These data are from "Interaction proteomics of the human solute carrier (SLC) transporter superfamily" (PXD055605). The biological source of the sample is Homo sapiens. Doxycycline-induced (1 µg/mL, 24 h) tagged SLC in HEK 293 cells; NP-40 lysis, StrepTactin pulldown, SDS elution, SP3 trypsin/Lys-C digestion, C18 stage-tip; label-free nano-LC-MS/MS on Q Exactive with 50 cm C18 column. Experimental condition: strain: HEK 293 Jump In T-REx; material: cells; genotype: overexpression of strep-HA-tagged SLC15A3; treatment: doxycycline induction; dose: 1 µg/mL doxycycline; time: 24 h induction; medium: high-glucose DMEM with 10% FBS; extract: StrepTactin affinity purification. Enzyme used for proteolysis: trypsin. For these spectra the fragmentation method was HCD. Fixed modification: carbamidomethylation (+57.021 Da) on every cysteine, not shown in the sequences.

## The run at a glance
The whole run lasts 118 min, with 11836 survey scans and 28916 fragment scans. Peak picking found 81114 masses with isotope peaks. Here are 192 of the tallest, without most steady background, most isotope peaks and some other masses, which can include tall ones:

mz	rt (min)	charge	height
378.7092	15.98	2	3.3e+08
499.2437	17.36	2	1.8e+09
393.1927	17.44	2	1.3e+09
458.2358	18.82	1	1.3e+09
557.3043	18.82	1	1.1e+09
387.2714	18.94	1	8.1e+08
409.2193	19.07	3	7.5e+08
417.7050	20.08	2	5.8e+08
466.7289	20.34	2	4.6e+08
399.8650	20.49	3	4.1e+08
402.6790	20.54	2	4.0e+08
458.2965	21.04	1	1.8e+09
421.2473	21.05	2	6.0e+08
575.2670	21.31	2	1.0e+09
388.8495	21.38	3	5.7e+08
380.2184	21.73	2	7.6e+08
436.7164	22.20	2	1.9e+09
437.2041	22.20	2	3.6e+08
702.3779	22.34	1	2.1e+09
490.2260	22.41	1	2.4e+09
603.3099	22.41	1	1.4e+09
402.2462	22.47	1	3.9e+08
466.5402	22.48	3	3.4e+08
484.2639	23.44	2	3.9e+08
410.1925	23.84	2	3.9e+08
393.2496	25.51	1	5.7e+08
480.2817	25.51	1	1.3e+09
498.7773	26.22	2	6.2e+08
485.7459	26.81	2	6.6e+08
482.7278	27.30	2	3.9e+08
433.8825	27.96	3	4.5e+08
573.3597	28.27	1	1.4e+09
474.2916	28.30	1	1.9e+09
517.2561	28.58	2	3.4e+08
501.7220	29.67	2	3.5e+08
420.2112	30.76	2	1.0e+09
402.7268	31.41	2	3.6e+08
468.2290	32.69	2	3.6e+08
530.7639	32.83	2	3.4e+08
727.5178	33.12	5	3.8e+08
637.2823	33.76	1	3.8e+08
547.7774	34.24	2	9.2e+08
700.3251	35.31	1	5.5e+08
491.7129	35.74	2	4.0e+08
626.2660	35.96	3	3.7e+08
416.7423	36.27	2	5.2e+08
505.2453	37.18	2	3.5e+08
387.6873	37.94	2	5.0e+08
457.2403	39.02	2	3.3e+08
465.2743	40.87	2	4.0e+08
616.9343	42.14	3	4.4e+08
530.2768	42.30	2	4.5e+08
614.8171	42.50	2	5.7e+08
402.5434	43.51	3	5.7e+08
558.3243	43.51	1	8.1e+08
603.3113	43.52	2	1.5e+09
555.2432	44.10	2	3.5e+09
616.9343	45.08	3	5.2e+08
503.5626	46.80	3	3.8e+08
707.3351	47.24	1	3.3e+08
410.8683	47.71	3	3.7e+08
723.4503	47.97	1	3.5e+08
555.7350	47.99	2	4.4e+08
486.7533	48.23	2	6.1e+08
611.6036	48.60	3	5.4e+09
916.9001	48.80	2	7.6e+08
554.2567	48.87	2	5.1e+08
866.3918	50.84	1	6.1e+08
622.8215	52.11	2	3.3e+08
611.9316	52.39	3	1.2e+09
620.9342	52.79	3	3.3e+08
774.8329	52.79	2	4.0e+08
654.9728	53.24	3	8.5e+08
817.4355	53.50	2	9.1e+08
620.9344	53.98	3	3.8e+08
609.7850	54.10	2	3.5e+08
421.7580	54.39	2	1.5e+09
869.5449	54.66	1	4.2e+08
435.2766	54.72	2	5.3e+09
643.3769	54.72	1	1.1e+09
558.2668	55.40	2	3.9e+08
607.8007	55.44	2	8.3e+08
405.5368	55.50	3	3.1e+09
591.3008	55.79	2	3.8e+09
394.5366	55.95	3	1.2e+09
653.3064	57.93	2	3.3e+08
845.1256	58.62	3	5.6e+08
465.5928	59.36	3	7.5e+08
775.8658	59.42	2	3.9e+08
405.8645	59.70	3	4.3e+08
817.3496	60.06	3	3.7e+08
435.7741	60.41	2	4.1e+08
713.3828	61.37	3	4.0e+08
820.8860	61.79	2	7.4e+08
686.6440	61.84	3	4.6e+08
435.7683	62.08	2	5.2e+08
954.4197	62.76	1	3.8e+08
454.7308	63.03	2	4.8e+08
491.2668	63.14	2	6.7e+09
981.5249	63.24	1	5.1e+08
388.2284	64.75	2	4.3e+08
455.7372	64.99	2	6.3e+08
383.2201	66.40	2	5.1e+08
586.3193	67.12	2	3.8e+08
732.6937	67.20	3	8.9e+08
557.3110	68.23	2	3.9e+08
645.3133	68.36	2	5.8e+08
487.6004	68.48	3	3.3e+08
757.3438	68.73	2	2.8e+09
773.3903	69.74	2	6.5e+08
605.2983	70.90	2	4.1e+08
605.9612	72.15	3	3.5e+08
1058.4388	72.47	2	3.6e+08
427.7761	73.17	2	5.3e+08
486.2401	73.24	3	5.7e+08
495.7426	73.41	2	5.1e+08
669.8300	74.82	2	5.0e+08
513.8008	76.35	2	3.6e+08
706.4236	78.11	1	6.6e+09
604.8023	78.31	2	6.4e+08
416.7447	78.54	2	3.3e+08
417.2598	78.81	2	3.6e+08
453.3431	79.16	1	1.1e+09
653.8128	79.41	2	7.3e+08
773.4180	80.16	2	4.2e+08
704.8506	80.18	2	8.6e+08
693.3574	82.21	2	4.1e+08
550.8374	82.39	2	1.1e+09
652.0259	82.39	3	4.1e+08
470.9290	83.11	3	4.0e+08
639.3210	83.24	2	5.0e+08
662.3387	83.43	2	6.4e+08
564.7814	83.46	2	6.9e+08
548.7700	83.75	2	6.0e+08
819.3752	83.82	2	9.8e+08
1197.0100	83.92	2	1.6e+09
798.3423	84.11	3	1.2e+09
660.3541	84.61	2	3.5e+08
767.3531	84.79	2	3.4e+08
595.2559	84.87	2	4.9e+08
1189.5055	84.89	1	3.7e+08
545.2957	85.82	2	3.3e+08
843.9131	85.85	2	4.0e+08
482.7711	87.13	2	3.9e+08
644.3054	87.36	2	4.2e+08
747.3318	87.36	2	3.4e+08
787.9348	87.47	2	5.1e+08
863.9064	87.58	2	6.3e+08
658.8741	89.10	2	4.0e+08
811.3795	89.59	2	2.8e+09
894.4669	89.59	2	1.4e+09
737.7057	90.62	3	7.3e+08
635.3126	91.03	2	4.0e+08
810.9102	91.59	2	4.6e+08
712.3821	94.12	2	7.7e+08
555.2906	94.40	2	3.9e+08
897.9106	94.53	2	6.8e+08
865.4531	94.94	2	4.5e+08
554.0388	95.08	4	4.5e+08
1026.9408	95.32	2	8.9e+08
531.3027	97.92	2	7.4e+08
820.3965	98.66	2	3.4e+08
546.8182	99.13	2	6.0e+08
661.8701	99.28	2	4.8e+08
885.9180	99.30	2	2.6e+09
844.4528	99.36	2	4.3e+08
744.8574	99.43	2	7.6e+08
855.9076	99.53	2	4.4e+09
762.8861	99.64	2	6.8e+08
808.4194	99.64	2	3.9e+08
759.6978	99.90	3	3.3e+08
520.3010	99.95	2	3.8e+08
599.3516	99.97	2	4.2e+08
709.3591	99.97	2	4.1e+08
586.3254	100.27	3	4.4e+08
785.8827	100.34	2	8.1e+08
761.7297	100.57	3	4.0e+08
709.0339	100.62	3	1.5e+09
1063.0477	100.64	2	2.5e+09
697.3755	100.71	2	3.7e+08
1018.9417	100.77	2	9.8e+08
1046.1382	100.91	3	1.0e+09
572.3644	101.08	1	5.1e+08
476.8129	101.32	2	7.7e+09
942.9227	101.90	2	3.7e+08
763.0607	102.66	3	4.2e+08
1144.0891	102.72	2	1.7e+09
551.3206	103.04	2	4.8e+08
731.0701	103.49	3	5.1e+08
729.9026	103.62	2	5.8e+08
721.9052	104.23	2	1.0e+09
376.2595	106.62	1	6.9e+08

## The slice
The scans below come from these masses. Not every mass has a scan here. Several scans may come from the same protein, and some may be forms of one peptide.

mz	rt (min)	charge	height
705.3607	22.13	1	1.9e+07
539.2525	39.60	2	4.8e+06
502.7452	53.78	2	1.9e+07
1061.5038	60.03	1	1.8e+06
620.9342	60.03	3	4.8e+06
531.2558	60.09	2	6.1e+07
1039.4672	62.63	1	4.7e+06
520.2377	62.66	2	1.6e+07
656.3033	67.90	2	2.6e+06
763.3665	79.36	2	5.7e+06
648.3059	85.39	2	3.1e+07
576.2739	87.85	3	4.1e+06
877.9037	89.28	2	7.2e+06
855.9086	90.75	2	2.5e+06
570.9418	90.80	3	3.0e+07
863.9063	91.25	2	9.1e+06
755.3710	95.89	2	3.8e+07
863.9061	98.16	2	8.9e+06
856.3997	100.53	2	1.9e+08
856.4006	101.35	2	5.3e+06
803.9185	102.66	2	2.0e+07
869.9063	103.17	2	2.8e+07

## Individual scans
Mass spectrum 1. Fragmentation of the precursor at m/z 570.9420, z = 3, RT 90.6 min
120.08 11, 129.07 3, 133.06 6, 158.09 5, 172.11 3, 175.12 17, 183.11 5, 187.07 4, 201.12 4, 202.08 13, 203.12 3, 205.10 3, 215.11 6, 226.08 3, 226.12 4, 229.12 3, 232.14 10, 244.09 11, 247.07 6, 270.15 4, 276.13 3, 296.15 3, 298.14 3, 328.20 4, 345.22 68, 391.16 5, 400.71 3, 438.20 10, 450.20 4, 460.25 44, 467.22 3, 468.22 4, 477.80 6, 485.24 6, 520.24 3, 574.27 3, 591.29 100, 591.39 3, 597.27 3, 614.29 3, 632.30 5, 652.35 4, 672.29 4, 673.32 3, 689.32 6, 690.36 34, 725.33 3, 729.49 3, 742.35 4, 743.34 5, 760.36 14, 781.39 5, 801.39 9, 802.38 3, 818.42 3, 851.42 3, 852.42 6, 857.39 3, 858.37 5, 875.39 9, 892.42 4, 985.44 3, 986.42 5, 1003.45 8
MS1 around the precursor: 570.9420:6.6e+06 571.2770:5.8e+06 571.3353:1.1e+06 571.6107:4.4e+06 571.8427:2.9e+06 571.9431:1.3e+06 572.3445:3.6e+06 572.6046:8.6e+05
Call: SNLTSFGADQVMDLGR, almost certain
Ion assignments:
120.08  imm. F
129.07  int GA
158.09  y1-NH3
175.12  y1
187.07  int AD
201.12  int DL-CO
202.08  b2
205.10  int FG
215.11  y2-NH3
229.12  int DL
232.14  y2
244.09  int DQ
247.07  int MD
276.13  int FGA
296.15  y5++
298.14  b3-NH3
328.20  y3-NH3
345.22  y3
391.16  int FGAD
400.71  y7-H2O++
460.25  y4
467.22  y8++
485.24  b5-H2O
574.27  y5-NH3
591.29  y5
632.30  b6-H2O
689.32  b7-H2O
690.36  y6
760.36  b8-H2O
801.39  y7-NH3
818.42  y7
875.39  b9-H2O
1003.45  b10-H2O

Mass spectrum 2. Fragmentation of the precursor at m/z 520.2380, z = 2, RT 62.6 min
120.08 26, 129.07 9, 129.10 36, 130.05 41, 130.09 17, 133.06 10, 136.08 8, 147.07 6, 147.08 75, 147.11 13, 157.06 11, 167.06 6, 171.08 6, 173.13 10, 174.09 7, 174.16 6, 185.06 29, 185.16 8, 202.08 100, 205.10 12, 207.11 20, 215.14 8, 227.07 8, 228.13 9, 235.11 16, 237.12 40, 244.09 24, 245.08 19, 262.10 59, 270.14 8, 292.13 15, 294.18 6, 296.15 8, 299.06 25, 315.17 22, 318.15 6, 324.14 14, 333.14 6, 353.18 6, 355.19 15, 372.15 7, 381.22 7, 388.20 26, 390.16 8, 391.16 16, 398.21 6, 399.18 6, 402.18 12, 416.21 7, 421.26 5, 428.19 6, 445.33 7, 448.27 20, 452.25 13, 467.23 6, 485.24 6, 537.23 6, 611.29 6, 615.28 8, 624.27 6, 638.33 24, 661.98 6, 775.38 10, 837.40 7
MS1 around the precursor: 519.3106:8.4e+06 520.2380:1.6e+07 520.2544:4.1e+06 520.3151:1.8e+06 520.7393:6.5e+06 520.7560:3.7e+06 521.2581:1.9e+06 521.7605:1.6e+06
Call: SNLTSFGADQ, almost certain
Ion assignments:
120.08  imm. F
129.07  y1-H2O
130.05  y1-NH3
147.08  y1
174.09  a2
185.06  b2-NH3
202.08  b2
205.10  int FG
207.11  int SF-CO
215.14  int LT
228.13  int NL
235.11  int SF
244.09  y2-H2O
245.08  y2-NH3
262.10  y2
292.13  int SFG
315.17  b3
333.14  y3
372.15  y4-H2O
390.16  y4
391.16  int FGAD
398.21  b4-H2O
399.18  b4-NH3
416.21  b4
485.24  b5-H2O
537.23  y5
624.27  y6

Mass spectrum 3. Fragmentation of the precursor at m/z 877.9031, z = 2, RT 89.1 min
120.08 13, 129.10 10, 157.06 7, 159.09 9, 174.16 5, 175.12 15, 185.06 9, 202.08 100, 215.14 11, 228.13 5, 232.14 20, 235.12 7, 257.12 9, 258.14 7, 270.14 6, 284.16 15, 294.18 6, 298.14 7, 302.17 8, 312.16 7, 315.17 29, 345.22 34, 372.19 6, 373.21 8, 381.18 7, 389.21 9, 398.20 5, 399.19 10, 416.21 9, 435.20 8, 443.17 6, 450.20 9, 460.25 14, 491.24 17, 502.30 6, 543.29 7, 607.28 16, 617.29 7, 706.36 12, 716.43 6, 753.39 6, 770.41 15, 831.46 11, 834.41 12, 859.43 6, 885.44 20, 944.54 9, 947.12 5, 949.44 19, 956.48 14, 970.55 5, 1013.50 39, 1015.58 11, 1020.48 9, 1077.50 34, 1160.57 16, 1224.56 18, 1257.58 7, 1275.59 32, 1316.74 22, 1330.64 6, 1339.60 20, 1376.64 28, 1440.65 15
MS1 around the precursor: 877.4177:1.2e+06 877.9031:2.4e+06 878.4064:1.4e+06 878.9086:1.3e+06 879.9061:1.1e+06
Relative to scan 1, this peptide measures about 43.99 Da heavier. The peaks in common include that scan's b2, y1, y2, y3 and y4.
Call: SNLTS[Formyl]FGADQVM[Oxidation]DLGR, highly likely
Ion assignments:
120.08  imm. F
175.12  y1
185.06  b2-NH3
202.08  b2
215.14  int LT
228.13  int NL
232.14  y2
298.14  b3-NH3
315.17  b3
345.22  y3
398.20  b4-H2O
399.19  b4-NH3
416.21  b4
460.25  y4
543.29  y5-CH4SO
607.28  y5
706.36  y6
770.41  y7-CH4SO
834.41  y7
885.44  y8-CH4SO
949.44  y8
956.48  y9-CH4SO
1013.50  y10-CH4SO
1020.48  y9
1077.50  y10
1160.57  y11-CH4SO
1224.56  y11
1275.59  y12-CH4SO
1339.60  y12
1376.64  y13-CH4SO
1440.65  y13

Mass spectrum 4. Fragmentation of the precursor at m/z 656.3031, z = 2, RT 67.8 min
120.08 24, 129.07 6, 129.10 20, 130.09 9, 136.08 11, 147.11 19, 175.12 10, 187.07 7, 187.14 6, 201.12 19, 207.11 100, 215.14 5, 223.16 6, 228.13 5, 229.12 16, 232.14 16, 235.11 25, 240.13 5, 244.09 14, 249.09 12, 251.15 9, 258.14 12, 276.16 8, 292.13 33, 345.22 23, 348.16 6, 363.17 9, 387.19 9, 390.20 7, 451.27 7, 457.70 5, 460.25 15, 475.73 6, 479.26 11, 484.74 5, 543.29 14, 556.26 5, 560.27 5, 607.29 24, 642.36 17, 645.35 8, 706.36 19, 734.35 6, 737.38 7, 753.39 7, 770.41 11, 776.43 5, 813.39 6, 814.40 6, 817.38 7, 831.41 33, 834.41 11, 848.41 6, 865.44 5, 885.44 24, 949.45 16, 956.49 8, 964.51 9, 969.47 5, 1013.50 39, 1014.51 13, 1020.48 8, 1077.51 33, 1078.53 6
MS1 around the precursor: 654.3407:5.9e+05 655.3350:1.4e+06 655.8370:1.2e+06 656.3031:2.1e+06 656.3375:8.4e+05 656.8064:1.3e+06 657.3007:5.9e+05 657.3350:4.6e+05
Relative to scan 1, the neutral mass is about 399.21 Da lighter. Recurring here: scan 1's y1, y2, y3 and y4.
Call: SFGADQVM[Oxidation]DLGR, almost certain
Ion assignments:
120.08  imm. F
129.07  int GA
175.12  y1
187.07  int AD
201.12  int DL-CO
207.11  a2
228.13  int QV
229.12  int DL
232.14  y2
235.11  b2
244.09  int DQ
292.13  b3
345.22  y3
363.17  b4
460.25  y4
543.29  y5-CH4SO
607.29  y5
642.36  y6-CH4SO
706.36  y6
770.41  y7-CH4SO
817.38  y7-NH3
834.41  y7
885.44  y8-CH4SO
1013.50  y10-CH4SO
1020.48  y9
1077.51  y10

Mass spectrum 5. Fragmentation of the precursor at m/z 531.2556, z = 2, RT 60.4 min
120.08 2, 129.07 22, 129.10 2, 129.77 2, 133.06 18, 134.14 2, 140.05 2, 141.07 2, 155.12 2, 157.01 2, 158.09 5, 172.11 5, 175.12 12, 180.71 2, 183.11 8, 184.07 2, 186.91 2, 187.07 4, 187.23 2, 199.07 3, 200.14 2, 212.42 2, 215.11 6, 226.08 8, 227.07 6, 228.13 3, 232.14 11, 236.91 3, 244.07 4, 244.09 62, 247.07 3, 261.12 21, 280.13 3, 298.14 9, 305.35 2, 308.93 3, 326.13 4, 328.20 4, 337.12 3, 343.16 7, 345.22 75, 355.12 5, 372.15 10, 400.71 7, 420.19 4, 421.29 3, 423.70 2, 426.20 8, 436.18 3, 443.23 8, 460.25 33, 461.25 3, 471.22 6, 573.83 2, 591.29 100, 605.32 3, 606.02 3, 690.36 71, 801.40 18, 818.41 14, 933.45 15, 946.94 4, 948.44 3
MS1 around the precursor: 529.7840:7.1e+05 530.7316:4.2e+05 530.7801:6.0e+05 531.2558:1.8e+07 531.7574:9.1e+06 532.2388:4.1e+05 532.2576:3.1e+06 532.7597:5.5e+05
Compared with scan 1, the neutral mass is about 649.31 Da lighter. Shared peaks include scan 1's y1, y2, y3, y4, y5, y6 and y7.
Call: GADQVMDLGR, almost certain
Ion assignments:
129.07  b2
158.09  y1-NH3
175.12  y1
187.07  int AD
200.14  int QV-CO
215.11  y2-NH3
226.08  b3-H2O
228.13  int QV
232.14  y2
244.09  b3
247.07  int MD
328.20  y3-NH3
343.16  int DQV
345.22  y3
355.12  b4-NH3
372.15  b4
400.71  y7-H2O++
443.23  y4-NH3
460.25  y4
471.22  b5
591.29  y5
690.36  y6
801.40  y7-NH3
818.41  y7
933.45  y8

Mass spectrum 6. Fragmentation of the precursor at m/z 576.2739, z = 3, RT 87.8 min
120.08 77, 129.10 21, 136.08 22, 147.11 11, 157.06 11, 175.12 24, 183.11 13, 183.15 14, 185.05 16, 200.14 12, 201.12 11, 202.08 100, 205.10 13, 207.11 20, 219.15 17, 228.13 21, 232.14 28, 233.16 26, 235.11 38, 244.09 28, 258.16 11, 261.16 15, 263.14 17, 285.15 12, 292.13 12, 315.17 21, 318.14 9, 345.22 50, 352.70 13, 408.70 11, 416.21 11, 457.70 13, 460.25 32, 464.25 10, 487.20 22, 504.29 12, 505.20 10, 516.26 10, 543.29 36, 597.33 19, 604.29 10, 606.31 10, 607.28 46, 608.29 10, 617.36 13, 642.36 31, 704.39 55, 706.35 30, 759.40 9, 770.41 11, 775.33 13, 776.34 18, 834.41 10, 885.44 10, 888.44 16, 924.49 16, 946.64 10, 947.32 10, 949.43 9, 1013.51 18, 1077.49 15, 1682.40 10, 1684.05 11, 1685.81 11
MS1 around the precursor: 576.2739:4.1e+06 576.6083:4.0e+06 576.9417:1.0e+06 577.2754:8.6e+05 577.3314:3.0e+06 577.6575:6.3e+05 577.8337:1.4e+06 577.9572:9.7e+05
Against scan 1, this peptide measures about 16.00 Da heavier. The peaks in common include that scan's b2, y1, y2, y3 and y4. Shifted by that mass: that scan's y5 to 607.28, y6 to 706.35, y7 to 834.41.
Call: SNLTSFGADQVM[Oxidation]DLGR, almost certain
Ion assignments:
120.08  imm. F
175.12  y1
185.05  b2-NH3
202.08  b2
232.14  y2
244.09  int GAD
292.13  int SFG
315.17  b3
345.22  y3
408.70  y7-H2O++
416.21  b4
460.25  y4
543.29  y5-CH4SO
607.28  y5
642.36  y6-CH4SO
706.35  y6
770.41  y7-CH4SO
834.41  y7
885.44  y8-CH4SO
949.43  y8
1077.49  y10

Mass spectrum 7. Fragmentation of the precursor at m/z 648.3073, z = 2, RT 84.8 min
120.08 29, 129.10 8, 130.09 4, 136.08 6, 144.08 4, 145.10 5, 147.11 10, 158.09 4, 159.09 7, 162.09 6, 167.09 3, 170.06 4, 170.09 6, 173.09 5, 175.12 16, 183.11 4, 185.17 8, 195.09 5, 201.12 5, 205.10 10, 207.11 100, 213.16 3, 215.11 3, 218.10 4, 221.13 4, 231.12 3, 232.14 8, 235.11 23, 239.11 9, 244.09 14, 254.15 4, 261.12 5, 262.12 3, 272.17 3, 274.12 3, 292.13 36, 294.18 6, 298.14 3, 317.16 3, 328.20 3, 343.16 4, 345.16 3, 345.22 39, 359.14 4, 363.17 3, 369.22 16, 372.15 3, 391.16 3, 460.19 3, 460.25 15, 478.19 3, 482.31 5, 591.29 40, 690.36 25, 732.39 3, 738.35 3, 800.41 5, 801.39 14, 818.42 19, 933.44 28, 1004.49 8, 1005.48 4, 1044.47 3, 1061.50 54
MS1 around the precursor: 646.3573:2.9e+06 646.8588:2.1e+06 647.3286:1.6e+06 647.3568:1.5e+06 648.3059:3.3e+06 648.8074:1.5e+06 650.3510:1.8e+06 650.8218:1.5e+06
Relative to scan 4, the neutral mass is about 15.99 Da lighter. Recurring here: scan 4's b2, b3, b4, y1, y2, y3 and y4. Shifted by that mass: scan 4's y5 to 591.29, y6 to 690.36, y7 to 818.42, y9 to 1004.49, y10 to 1061.50.
Call: SFGADQVMDLGR, almost certain
Ion assignments:
120.08  imm. F
158.09  y1-NH3
175.12  y1
205.10  int FG
207.11  a2
215.11  y2-NH3
231.12  int VM
232.14  y2
235.11  b2
244.09  int DQ
274.12  b3-H2O
292.13  b3
328.20  y3-NH3
343.16  int DQV
345.16  b4-H2O
345.22  y3
363.17  b4
372.15  int GADQ
391.16  int FGAD
460.25  y4
478.19  b5
591.29  y5
690.36  y6
800.41  y7-H2O
801.39  y7-NH3
818.42  y7
933.44  y8
1004.49  y9
1044.47  y10-NH3
1061.50  y10

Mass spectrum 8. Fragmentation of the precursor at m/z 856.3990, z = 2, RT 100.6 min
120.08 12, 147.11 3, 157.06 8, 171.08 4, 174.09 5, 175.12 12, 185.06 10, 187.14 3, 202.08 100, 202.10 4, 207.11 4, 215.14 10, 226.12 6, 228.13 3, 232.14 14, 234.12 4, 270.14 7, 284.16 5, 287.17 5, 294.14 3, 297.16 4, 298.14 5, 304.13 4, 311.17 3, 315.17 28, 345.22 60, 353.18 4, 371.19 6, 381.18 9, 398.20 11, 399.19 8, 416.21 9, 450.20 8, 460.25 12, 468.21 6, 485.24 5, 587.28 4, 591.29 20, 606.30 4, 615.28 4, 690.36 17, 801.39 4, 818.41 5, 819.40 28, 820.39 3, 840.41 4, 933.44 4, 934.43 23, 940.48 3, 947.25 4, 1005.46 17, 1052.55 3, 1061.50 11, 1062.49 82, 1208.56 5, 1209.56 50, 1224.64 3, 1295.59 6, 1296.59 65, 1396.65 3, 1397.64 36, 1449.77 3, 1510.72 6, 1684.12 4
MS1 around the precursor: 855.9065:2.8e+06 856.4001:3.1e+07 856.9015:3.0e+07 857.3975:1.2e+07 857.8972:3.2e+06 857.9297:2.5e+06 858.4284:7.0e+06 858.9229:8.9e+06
Relative to scan 1, the neutral mass is about 0.98 Da heavier. The peaks in common include scan 1's b2, y1, y2, y3, y4, y5 and y6. Moved by the same mass: that scan's y7 to 819.40.
Call: SNLTSFGADQ[Deamidated]VMDLGR, almost certain
Ion assignments:
120.08  imm. F
174.09  a2
175.12  y1
185.06  b2-NH3
187.14  int LT-CO
202.08  b2
215.14  int LT
228.13  int NL
232.14  y2
287.17  a3
297.16  b3-H2O
298.14  b3-NH3
315.17  b3
345.22  y3
398.20  b4-H2O
399.19  b4-NH3
416.21  b4
460.25  y4
485.24  b5-H2O
591.29  y5
690.36  y6
801.39  y7-H2O
819.40  y7
934.43  y8
1005.46  y9
1062.49  y10
1209.56  y11
1296.59  y12
1397.64  y13
1510.72  y14

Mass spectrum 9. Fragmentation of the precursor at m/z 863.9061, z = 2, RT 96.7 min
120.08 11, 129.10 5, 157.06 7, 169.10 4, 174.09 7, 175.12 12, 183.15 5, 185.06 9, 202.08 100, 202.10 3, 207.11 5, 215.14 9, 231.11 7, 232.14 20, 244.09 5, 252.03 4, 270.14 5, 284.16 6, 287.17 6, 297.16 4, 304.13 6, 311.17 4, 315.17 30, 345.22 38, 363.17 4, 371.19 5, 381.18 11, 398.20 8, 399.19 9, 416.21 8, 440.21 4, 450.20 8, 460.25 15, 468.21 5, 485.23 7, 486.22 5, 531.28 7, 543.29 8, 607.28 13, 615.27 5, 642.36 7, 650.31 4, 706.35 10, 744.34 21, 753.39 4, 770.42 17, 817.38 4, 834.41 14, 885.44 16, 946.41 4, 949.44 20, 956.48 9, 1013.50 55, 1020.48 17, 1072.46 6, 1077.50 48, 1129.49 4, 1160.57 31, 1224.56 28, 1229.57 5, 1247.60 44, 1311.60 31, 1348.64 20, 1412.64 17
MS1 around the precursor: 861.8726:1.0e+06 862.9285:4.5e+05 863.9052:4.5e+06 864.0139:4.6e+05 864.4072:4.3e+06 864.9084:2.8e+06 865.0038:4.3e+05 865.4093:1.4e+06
Same neutral mass as scan 6, in a different charge state, but 9 min later. The peaks in common include scan 6's y2, y3, y4, y5, y6, y7, y8 and y10.
Call: SNLTSFGADQVM[Oxidation]DLGR, almost certain
Ion assignments:
120.08  imm. F
174.09  a2
175.12  y1
185.06  b2-NH3
202.08  b2
215.14  int LT
232.14  y2
244.09  int DQ
287.17  a3
297.16  b3-H2O
315.17  b3
345.22  y3
363.17  int SFGA
398.20  b4-H2O
399.19  b4-NH3
416.21  b4
460.25  y4
485.23  b5-H2O
486.22  b5-NH3
543.29  y5-CH4SO
607.28  y5
642.36  y6-CH4SO
650.31  b6
706.35  y6
770.42  y7-CH4SO
817.38  y7-NH3
834.41  y7
885.44  y8-CH4SO
949.44  y8
956.48  y9-CH4SO
1013.50  y10-CH4SO
1020.48  y9
1077.50  y10
1160.57  y11-CH4SO
1224.56  y11
1247.60  y12-CH4SO
1311.60  y12
1348.64  y13-CH4SO
1412.64  y13

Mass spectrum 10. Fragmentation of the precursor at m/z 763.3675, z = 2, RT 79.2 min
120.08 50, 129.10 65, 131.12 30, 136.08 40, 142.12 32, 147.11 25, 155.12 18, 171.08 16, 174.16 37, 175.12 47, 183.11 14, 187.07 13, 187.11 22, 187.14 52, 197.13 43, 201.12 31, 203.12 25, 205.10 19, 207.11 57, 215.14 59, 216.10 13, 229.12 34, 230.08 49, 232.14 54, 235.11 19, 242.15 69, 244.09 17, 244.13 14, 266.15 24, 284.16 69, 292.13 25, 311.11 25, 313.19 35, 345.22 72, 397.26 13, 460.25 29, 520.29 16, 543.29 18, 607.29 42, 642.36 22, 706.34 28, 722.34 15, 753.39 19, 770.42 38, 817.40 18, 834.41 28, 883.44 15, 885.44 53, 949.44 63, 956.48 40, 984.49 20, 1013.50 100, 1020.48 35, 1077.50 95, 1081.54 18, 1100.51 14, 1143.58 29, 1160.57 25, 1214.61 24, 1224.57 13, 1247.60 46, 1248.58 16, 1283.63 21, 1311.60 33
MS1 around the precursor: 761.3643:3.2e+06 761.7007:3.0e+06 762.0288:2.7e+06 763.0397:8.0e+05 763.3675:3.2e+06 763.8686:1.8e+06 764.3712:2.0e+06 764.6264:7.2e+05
Compared with scan 9, the neutral mass is about 201.08 Da lighter. The peaks in common include that scan's y4, y5, y7, y8, y9, y10, y11 and y12. Shifted by that mass: that scan's b4 to 215.14 (b2 here).
Call: LTSFGADQVM[Oxidation]DLGR, almost certain
Ion assignments:
120.08  imm. F
175.12  y1
187.14  a2
197.13  b2-H2O
215.14  b2
232.14  y2
244.09  int GAD
284.16  b3-H2O
292.13  int SFG
345.22  y3
460.25  y4
543.29  y5-CH4SO
607.29  y5
642.36  y6-CH4SO
770.42  y7-CH4SO
834.41  y7
885.44  y8-CH4SO
949.44  y8
956.48  y9-CH4SO
1013.50  y10-CH4SO
1020.48  y9
1077.50  y10
1160.57  y11-CH4SO
1224.57  y11
1247.60  y12-CH4SO
1311.60  y12

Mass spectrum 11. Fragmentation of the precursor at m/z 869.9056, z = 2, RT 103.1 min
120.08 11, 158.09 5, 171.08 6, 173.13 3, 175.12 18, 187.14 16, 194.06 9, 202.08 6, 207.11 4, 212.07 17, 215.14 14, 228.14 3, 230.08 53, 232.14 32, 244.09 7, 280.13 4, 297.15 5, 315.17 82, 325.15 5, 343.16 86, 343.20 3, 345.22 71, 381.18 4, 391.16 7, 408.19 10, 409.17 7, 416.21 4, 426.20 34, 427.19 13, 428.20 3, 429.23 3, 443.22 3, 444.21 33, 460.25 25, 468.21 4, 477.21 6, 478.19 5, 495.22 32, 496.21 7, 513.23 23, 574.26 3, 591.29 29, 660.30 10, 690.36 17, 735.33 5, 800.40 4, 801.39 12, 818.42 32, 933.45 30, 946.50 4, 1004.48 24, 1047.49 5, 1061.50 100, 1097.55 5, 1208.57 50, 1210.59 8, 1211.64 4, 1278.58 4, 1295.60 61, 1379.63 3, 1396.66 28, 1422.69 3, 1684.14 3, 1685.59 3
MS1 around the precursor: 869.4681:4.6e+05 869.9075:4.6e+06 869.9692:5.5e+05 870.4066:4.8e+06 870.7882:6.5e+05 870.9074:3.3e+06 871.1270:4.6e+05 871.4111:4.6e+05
Relative to scan 3, this peptide measures about 15.99 Da lighter. Shared peaks include scan 3's y1, y2, y3 and y4. Shifted by that mass: that scan's y5 to 591.29, y6 to 690.36, y7 to 818.42, y8 to 933.45, y9 to 1004.48.
Call: [Formyl]-SNLTSFGADQVMDLGR, more likely than not; else S[Formyl]NLTSFGADQVMDLGR, less likely
Same sequence; the site is what is uncertain.
Ion assignments, taking the likeliest candidate:
120.08  imm. F
158.09  y1-NH3
175.12  y1
187.14  int LT-CO
202.08  a2
212.07  b2-H2O
215.14  int LT
228.14  int NL
230.08  b2
232.14  y2
244.09  int DQ
315.17  a3
325.15  b3-H2O
343.16  b3
345.22  y3
391.16  int FGAD
416.21  a4
426.20  b4-H2O
427.19  b4-NH3
443.22  y4-NH3
444.21  b4
460.25  y4
513.23  b5-H2O
574.26  y5-NH3
591.29  y5
660.30  b6-H2O
690.36  y6
735.33  b7
800.40  y7-H2O
801.39  y7-NH3
818.42  y7
933.45  y8
1004.48  y9
1061.50  y10
1208.57  y11
1278.58  y12-NH3
1295.60  y12
1379.63  y13-NH3
1396.66  y13

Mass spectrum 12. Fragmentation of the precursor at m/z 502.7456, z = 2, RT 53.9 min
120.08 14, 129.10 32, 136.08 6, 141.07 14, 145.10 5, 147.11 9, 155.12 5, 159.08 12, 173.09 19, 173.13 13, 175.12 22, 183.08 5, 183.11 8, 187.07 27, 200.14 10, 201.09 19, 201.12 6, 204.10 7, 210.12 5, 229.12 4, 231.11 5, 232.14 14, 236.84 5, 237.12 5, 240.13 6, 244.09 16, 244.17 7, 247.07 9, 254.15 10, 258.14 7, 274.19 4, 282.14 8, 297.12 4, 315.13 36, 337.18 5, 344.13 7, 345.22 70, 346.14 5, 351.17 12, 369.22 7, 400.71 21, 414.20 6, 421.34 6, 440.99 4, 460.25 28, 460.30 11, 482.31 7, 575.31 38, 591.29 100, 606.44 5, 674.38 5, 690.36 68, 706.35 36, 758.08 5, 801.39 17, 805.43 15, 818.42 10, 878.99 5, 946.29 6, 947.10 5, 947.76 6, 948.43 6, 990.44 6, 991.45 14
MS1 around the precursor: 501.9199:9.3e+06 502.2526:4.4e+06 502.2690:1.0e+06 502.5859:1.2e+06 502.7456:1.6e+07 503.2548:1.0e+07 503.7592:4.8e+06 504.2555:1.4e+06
Relative to scan 5, the neutral mass is about 57.02 Da lighter. Shared peaks include that scan's y1, y2, y3, y4, y5, y6 and y7. Shifted by that mass: scan 5's b3 to 187.07 (b2 here), b4 to 315.13 (b3 here), b5 to 414.20 (b4 here).
Call: ADQVMDLGR, almost certain
Ion assignments:
159.08  a2
175.12  y1
187.07  b2
201.12  int DL-CO
229.12  int DL
231.11  int VM
232.14  y2
244.09  int DQ
247.07  int MD
297.12  b3-H2O
315.13  b3
345.22  y3
346.14  int VMD
400.71  y7-H2O++
414.20  b4
460.25  y4
591.29  y5
690.36  y6
801.39  y7-NH3
818.42  y7

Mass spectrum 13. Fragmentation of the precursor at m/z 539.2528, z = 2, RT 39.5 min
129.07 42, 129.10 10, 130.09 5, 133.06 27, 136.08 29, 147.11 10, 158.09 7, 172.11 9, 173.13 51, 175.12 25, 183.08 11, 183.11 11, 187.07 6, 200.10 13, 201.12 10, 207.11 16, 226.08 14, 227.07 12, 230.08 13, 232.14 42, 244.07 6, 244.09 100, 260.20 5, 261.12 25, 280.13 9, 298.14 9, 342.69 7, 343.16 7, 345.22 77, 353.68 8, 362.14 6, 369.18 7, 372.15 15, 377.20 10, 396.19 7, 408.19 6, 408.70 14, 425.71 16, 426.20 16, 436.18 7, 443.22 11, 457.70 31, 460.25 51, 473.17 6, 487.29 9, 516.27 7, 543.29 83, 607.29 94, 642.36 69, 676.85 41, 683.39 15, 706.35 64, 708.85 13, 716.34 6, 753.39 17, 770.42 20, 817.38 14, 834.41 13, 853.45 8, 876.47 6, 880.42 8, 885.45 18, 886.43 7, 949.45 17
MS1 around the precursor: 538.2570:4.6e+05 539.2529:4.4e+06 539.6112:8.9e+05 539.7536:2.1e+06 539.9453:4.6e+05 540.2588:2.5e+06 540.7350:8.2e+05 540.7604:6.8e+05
Relative to scan 5, this peptide measures about 15.99 Da heavier. Recurring here: scan 5's b2, b3, b4, y1, y2, y3 and y4. Shifted by that mass: scan 5's y5 to 607.29, y6 to 706.35, y7 to 834.41, y8 to 949.45.
Call: GADQVM[Oxidation]DLGR, almost certain
Ion assignments:
129.07  b2
158.09  y1-NH3
175.12  y1
187.07  int AD
226.08  b3-H2O
232.14  y2
244.09  b3
343.16  int DQV
345.22  y3
353.68  y6++
362.14  int VM[Oxidation]D
372.15  b4
408.70  y7-H2O++
443.22  y4-NH3
460.25  y4
543.29  y5-CH4SO
607.29  y5
642.36  y6-CH4SO
706.35  y6
770.42  y7-CH4SO
817.38  y7-NH3
834.41  y7
885.45  y8-CH4SO
949.45  y8

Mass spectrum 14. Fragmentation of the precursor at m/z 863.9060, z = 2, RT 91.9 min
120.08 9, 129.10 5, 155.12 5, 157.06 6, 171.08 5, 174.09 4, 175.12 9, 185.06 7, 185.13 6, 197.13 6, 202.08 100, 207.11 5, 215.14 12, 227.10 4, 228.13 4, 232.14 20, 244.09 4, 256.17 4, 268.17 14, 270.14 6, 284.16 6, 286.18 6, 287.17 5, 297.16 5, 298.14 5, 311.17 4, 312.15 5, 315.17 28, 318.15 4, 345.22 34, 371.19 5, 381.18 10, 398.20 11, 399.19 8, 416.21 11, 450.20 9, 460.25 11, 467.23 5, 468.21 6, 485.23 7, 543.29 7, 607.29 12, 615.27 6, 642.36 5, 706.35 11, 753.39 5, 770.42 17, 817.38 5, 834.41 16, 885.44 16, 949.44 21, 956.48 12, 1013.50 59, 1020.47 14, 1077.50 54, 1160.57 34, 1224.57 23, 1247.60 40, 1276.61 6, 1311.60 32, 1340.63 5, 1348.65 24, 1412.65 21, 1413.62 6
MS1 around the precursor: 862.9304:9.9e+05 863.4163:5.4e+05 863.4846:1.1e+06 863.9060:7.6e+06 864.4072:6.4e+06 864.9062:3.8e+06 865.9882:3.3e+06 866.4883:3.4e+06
The same precursor as scan 9, but 5 min earlier. Shared peaks include scan 9's y6, y7, y8, y9, y10, y11, y12 and y13.
Call: SNLTSFGADQVM[Oxidation]DLGR, almost certain
Ion assignments:
120.08  imm. F
174.09  a2
175.12  y1
185.06  b2-NH3
197.13  int LT-H2O
202.08  b2
215.14  int LT
228.13  int NL
232.14  y2
244.09  int DQ
287.17  a3
297.16  b3-H2O
298.14  b3-NH3
315.17  b3
345.22  y3
398.20  b4-H2O
399.19  b4-NH3
416.21  b4
460.25  y4
485.23  b5-H2O
543.29  y5-CH4SO
607.29  y5
642.36  y6-CH4SO
706.35  y6
770.42  y7-CH4SO
817.38  y7-NH3
834.41  y7
885.44  y8-CH4SO
949.44  y8
956.48  y9-CH4SO
1013.50  y10-CH4SO
1020.47  y9
1077.50  y10
1160.57  y11-CH4SO
1224.57  y11
1247.60  y12-CH4SO
1311.60  y12
1348.65  y13-CH4SO
1412.65  y13

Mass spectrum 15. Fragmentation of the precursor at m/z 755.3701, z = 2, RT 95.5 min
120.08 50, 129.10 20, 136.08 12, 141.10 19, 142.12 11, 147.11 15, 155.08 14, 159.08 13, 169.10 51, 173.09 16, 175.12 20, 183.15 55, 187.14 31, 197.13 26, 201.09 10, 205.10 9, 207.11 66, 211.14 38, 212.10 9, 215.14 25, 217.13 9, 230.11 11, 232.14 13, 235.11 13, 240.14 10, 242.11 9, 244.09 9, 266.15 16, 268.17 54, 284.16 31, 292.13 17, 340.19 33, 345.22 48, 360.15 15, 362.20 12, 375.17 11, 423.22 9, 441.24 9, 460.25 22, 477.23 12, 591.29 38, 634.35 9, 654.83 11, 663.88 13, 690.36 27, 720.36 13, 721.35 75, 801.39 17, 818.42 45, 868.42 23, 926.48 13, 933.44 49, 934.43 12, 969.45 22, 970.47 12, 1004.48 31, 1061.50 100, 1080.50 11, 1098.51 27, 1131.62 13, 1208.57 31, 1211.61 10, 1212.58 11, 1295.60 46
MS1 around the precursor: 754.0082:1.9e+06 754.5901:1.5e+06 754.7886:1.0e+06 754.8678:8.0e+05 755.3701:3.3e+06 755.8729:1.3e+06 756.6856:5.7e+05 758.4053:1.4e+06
Relative to scan 10, the neutral mass is about 15.99 Da lighter. Recurring here: scan 10's b2, y1, y2, y3 and y4. Moved by the same mass: that scan's y5 to 591.29, y7 to 818.42, y8 to 933.44, y9 to 1004.48, y10 to 1061.50.
Call: LTSFGADQVMDLGR, almost certain
Ion assignments:
120.08  imm. F
175.12  y1
187.14  a2
197.13  b2-H2O
205.10  int FG
207.11  int SF-CO
215.14  b2
232.14  y2
235.11  int SF
244.09  int DQ
284.16  b3-H2O
292.13  int SFG
345.22  y3
460.25  y4
591.29  y5
690.36  y6
801.39  y7-NH3
818.42  y7
933.44  y8
1004.48  y9
1061.50  y10
1208.57  y11
1295.60  y12

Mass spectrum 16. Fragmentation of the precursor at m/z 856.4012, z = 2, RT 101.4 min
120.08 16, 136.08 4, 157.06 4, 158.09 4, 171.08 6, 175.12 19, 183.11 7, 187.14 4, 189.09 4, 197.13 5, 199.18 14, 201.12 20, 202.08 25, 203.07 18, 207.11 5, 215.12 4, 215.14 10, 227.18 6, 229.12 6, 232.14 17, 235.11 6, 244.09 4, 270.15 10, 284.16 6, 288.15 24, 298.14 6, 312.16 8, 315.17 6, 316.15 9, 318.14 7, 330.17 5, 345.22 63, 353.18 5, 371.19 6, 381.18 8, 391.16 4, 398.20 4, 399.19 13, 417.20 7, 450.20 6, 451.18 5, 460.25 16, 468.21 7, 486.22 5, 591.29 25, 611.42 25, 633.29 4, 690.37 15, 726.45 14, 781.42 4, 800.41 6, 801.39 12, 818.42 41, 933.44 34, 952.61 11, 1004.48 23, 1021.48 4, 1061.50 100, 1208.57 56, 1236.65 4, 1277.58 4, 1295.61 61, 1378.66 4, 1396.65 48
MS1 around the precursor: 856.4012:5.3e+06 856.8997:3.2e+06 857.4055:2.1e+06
Same precursor as scan 8. A modification may sit on another residue here, which would move the fragments between the two sites. The peaks in common include scan 8's y1, y2, y3, y4, y5 and y6.
Call: SN[Deamidated]LTSFGADQVMDLGR, almost certain
Ion assignments:
120.08  imm. F
158.09  y1-NH3
171.08  int TS-H2O
175.12  y1
187.14  int LT-CO
189.09  int TS
197.13  int LT-H2O
201.12  int N[Deamidated]L-CO
203.07  b2
207.11  int SF-CO
215.12  y2-NH3
215.14  int LT
229.12  int N[Deamidated]L
232.14  y2
235.11  int SF
244.09  int DQ
288.15  a3
298.14  b3-H2O
312.16  int N[Deamidated]LT-H2O
316.15  b3
330.17  int N[Deamidated]LT
345.22  y3
391.16  int FGAD
399.19  b4-H2O
417.20  b4
460.25  y4
486.22  b5-H2O
591.29  y5
633.29  b6-H2O
690.37  y6
800.41  y7-H2O
801.39  y7-NH3
818.42  y7
933.44  y8
1004.48  y9
1061.50  y10
1208.57  y11
1277.58  y12-H2O
1295.61  y12
1396.65  y13

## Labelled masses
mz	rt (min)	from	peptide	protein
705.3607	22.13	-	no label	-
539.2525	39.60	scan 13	GADQVM[Oxidation]DLGR	SLC15A3
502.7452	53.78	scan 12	ADQVMDLGR	SLC15A3
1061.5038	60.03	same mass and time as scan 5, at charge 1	GADQVMDLGR	SLC15A3
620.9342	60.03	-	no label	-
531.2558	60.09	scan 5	GADQVMDLGR	SLC15A3
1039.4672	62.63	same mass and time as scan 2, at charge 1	SNLTSFGADQ	SLC15A3
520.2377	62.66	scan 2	SNLTSFGADQ	SLC15A3
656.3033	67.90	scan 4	SFGADQVM[Oxidation]DLGR	SLC15A3
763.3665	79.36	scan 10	LTSFGADQVM[Oxidation]DLGR	SLC15A3
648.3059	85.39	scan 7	SFGADQVMDLGR	SLC15A3
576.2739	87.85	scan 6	SNLTSFGADQVM[Oxidation]DLGR	SLC15A3
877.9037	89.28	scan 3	SNLTS[Formyl]FGADQVM[Oxidation]DLGR	SLC15A3
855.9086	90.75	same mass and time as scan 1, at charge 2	SNLTSFGADQVMDLGR	SLC15A3
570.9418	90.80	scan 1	SNLTSFGADQVMDLGR	SLC15A3
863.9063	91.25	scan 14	SNLTSFGADQVM[Oxidation]DLGR	SLC15A3
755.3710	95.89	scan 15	LTSFGADQVMDLGR	SLC15A3
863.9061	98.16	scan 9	SNLTSFGADQVM[Oxidation]DLGR	SLC15A3
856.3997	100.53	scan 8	SNLTSFGADQ[Deamidated]VMDLGR	SLC15A3
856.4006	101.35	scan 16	SN[Deamidated]LTSFGADQVMDLGR	SLC15A3
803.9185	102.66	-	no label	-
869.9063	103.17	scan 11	[Formyl]-SNLTSFGADQVMDLGR (site uncertain)	SLC15A3

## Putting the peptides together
- Scans 1, 2, 3, 4, 5, 6, 7, 8, 9, 10, 11, 12, 13, 14, 15 and 16: 6 peptides of Solute carrier family 15 member 3 (SLC15A3, Q8IY34). These scans cover residues 177-192 of its 581 residues.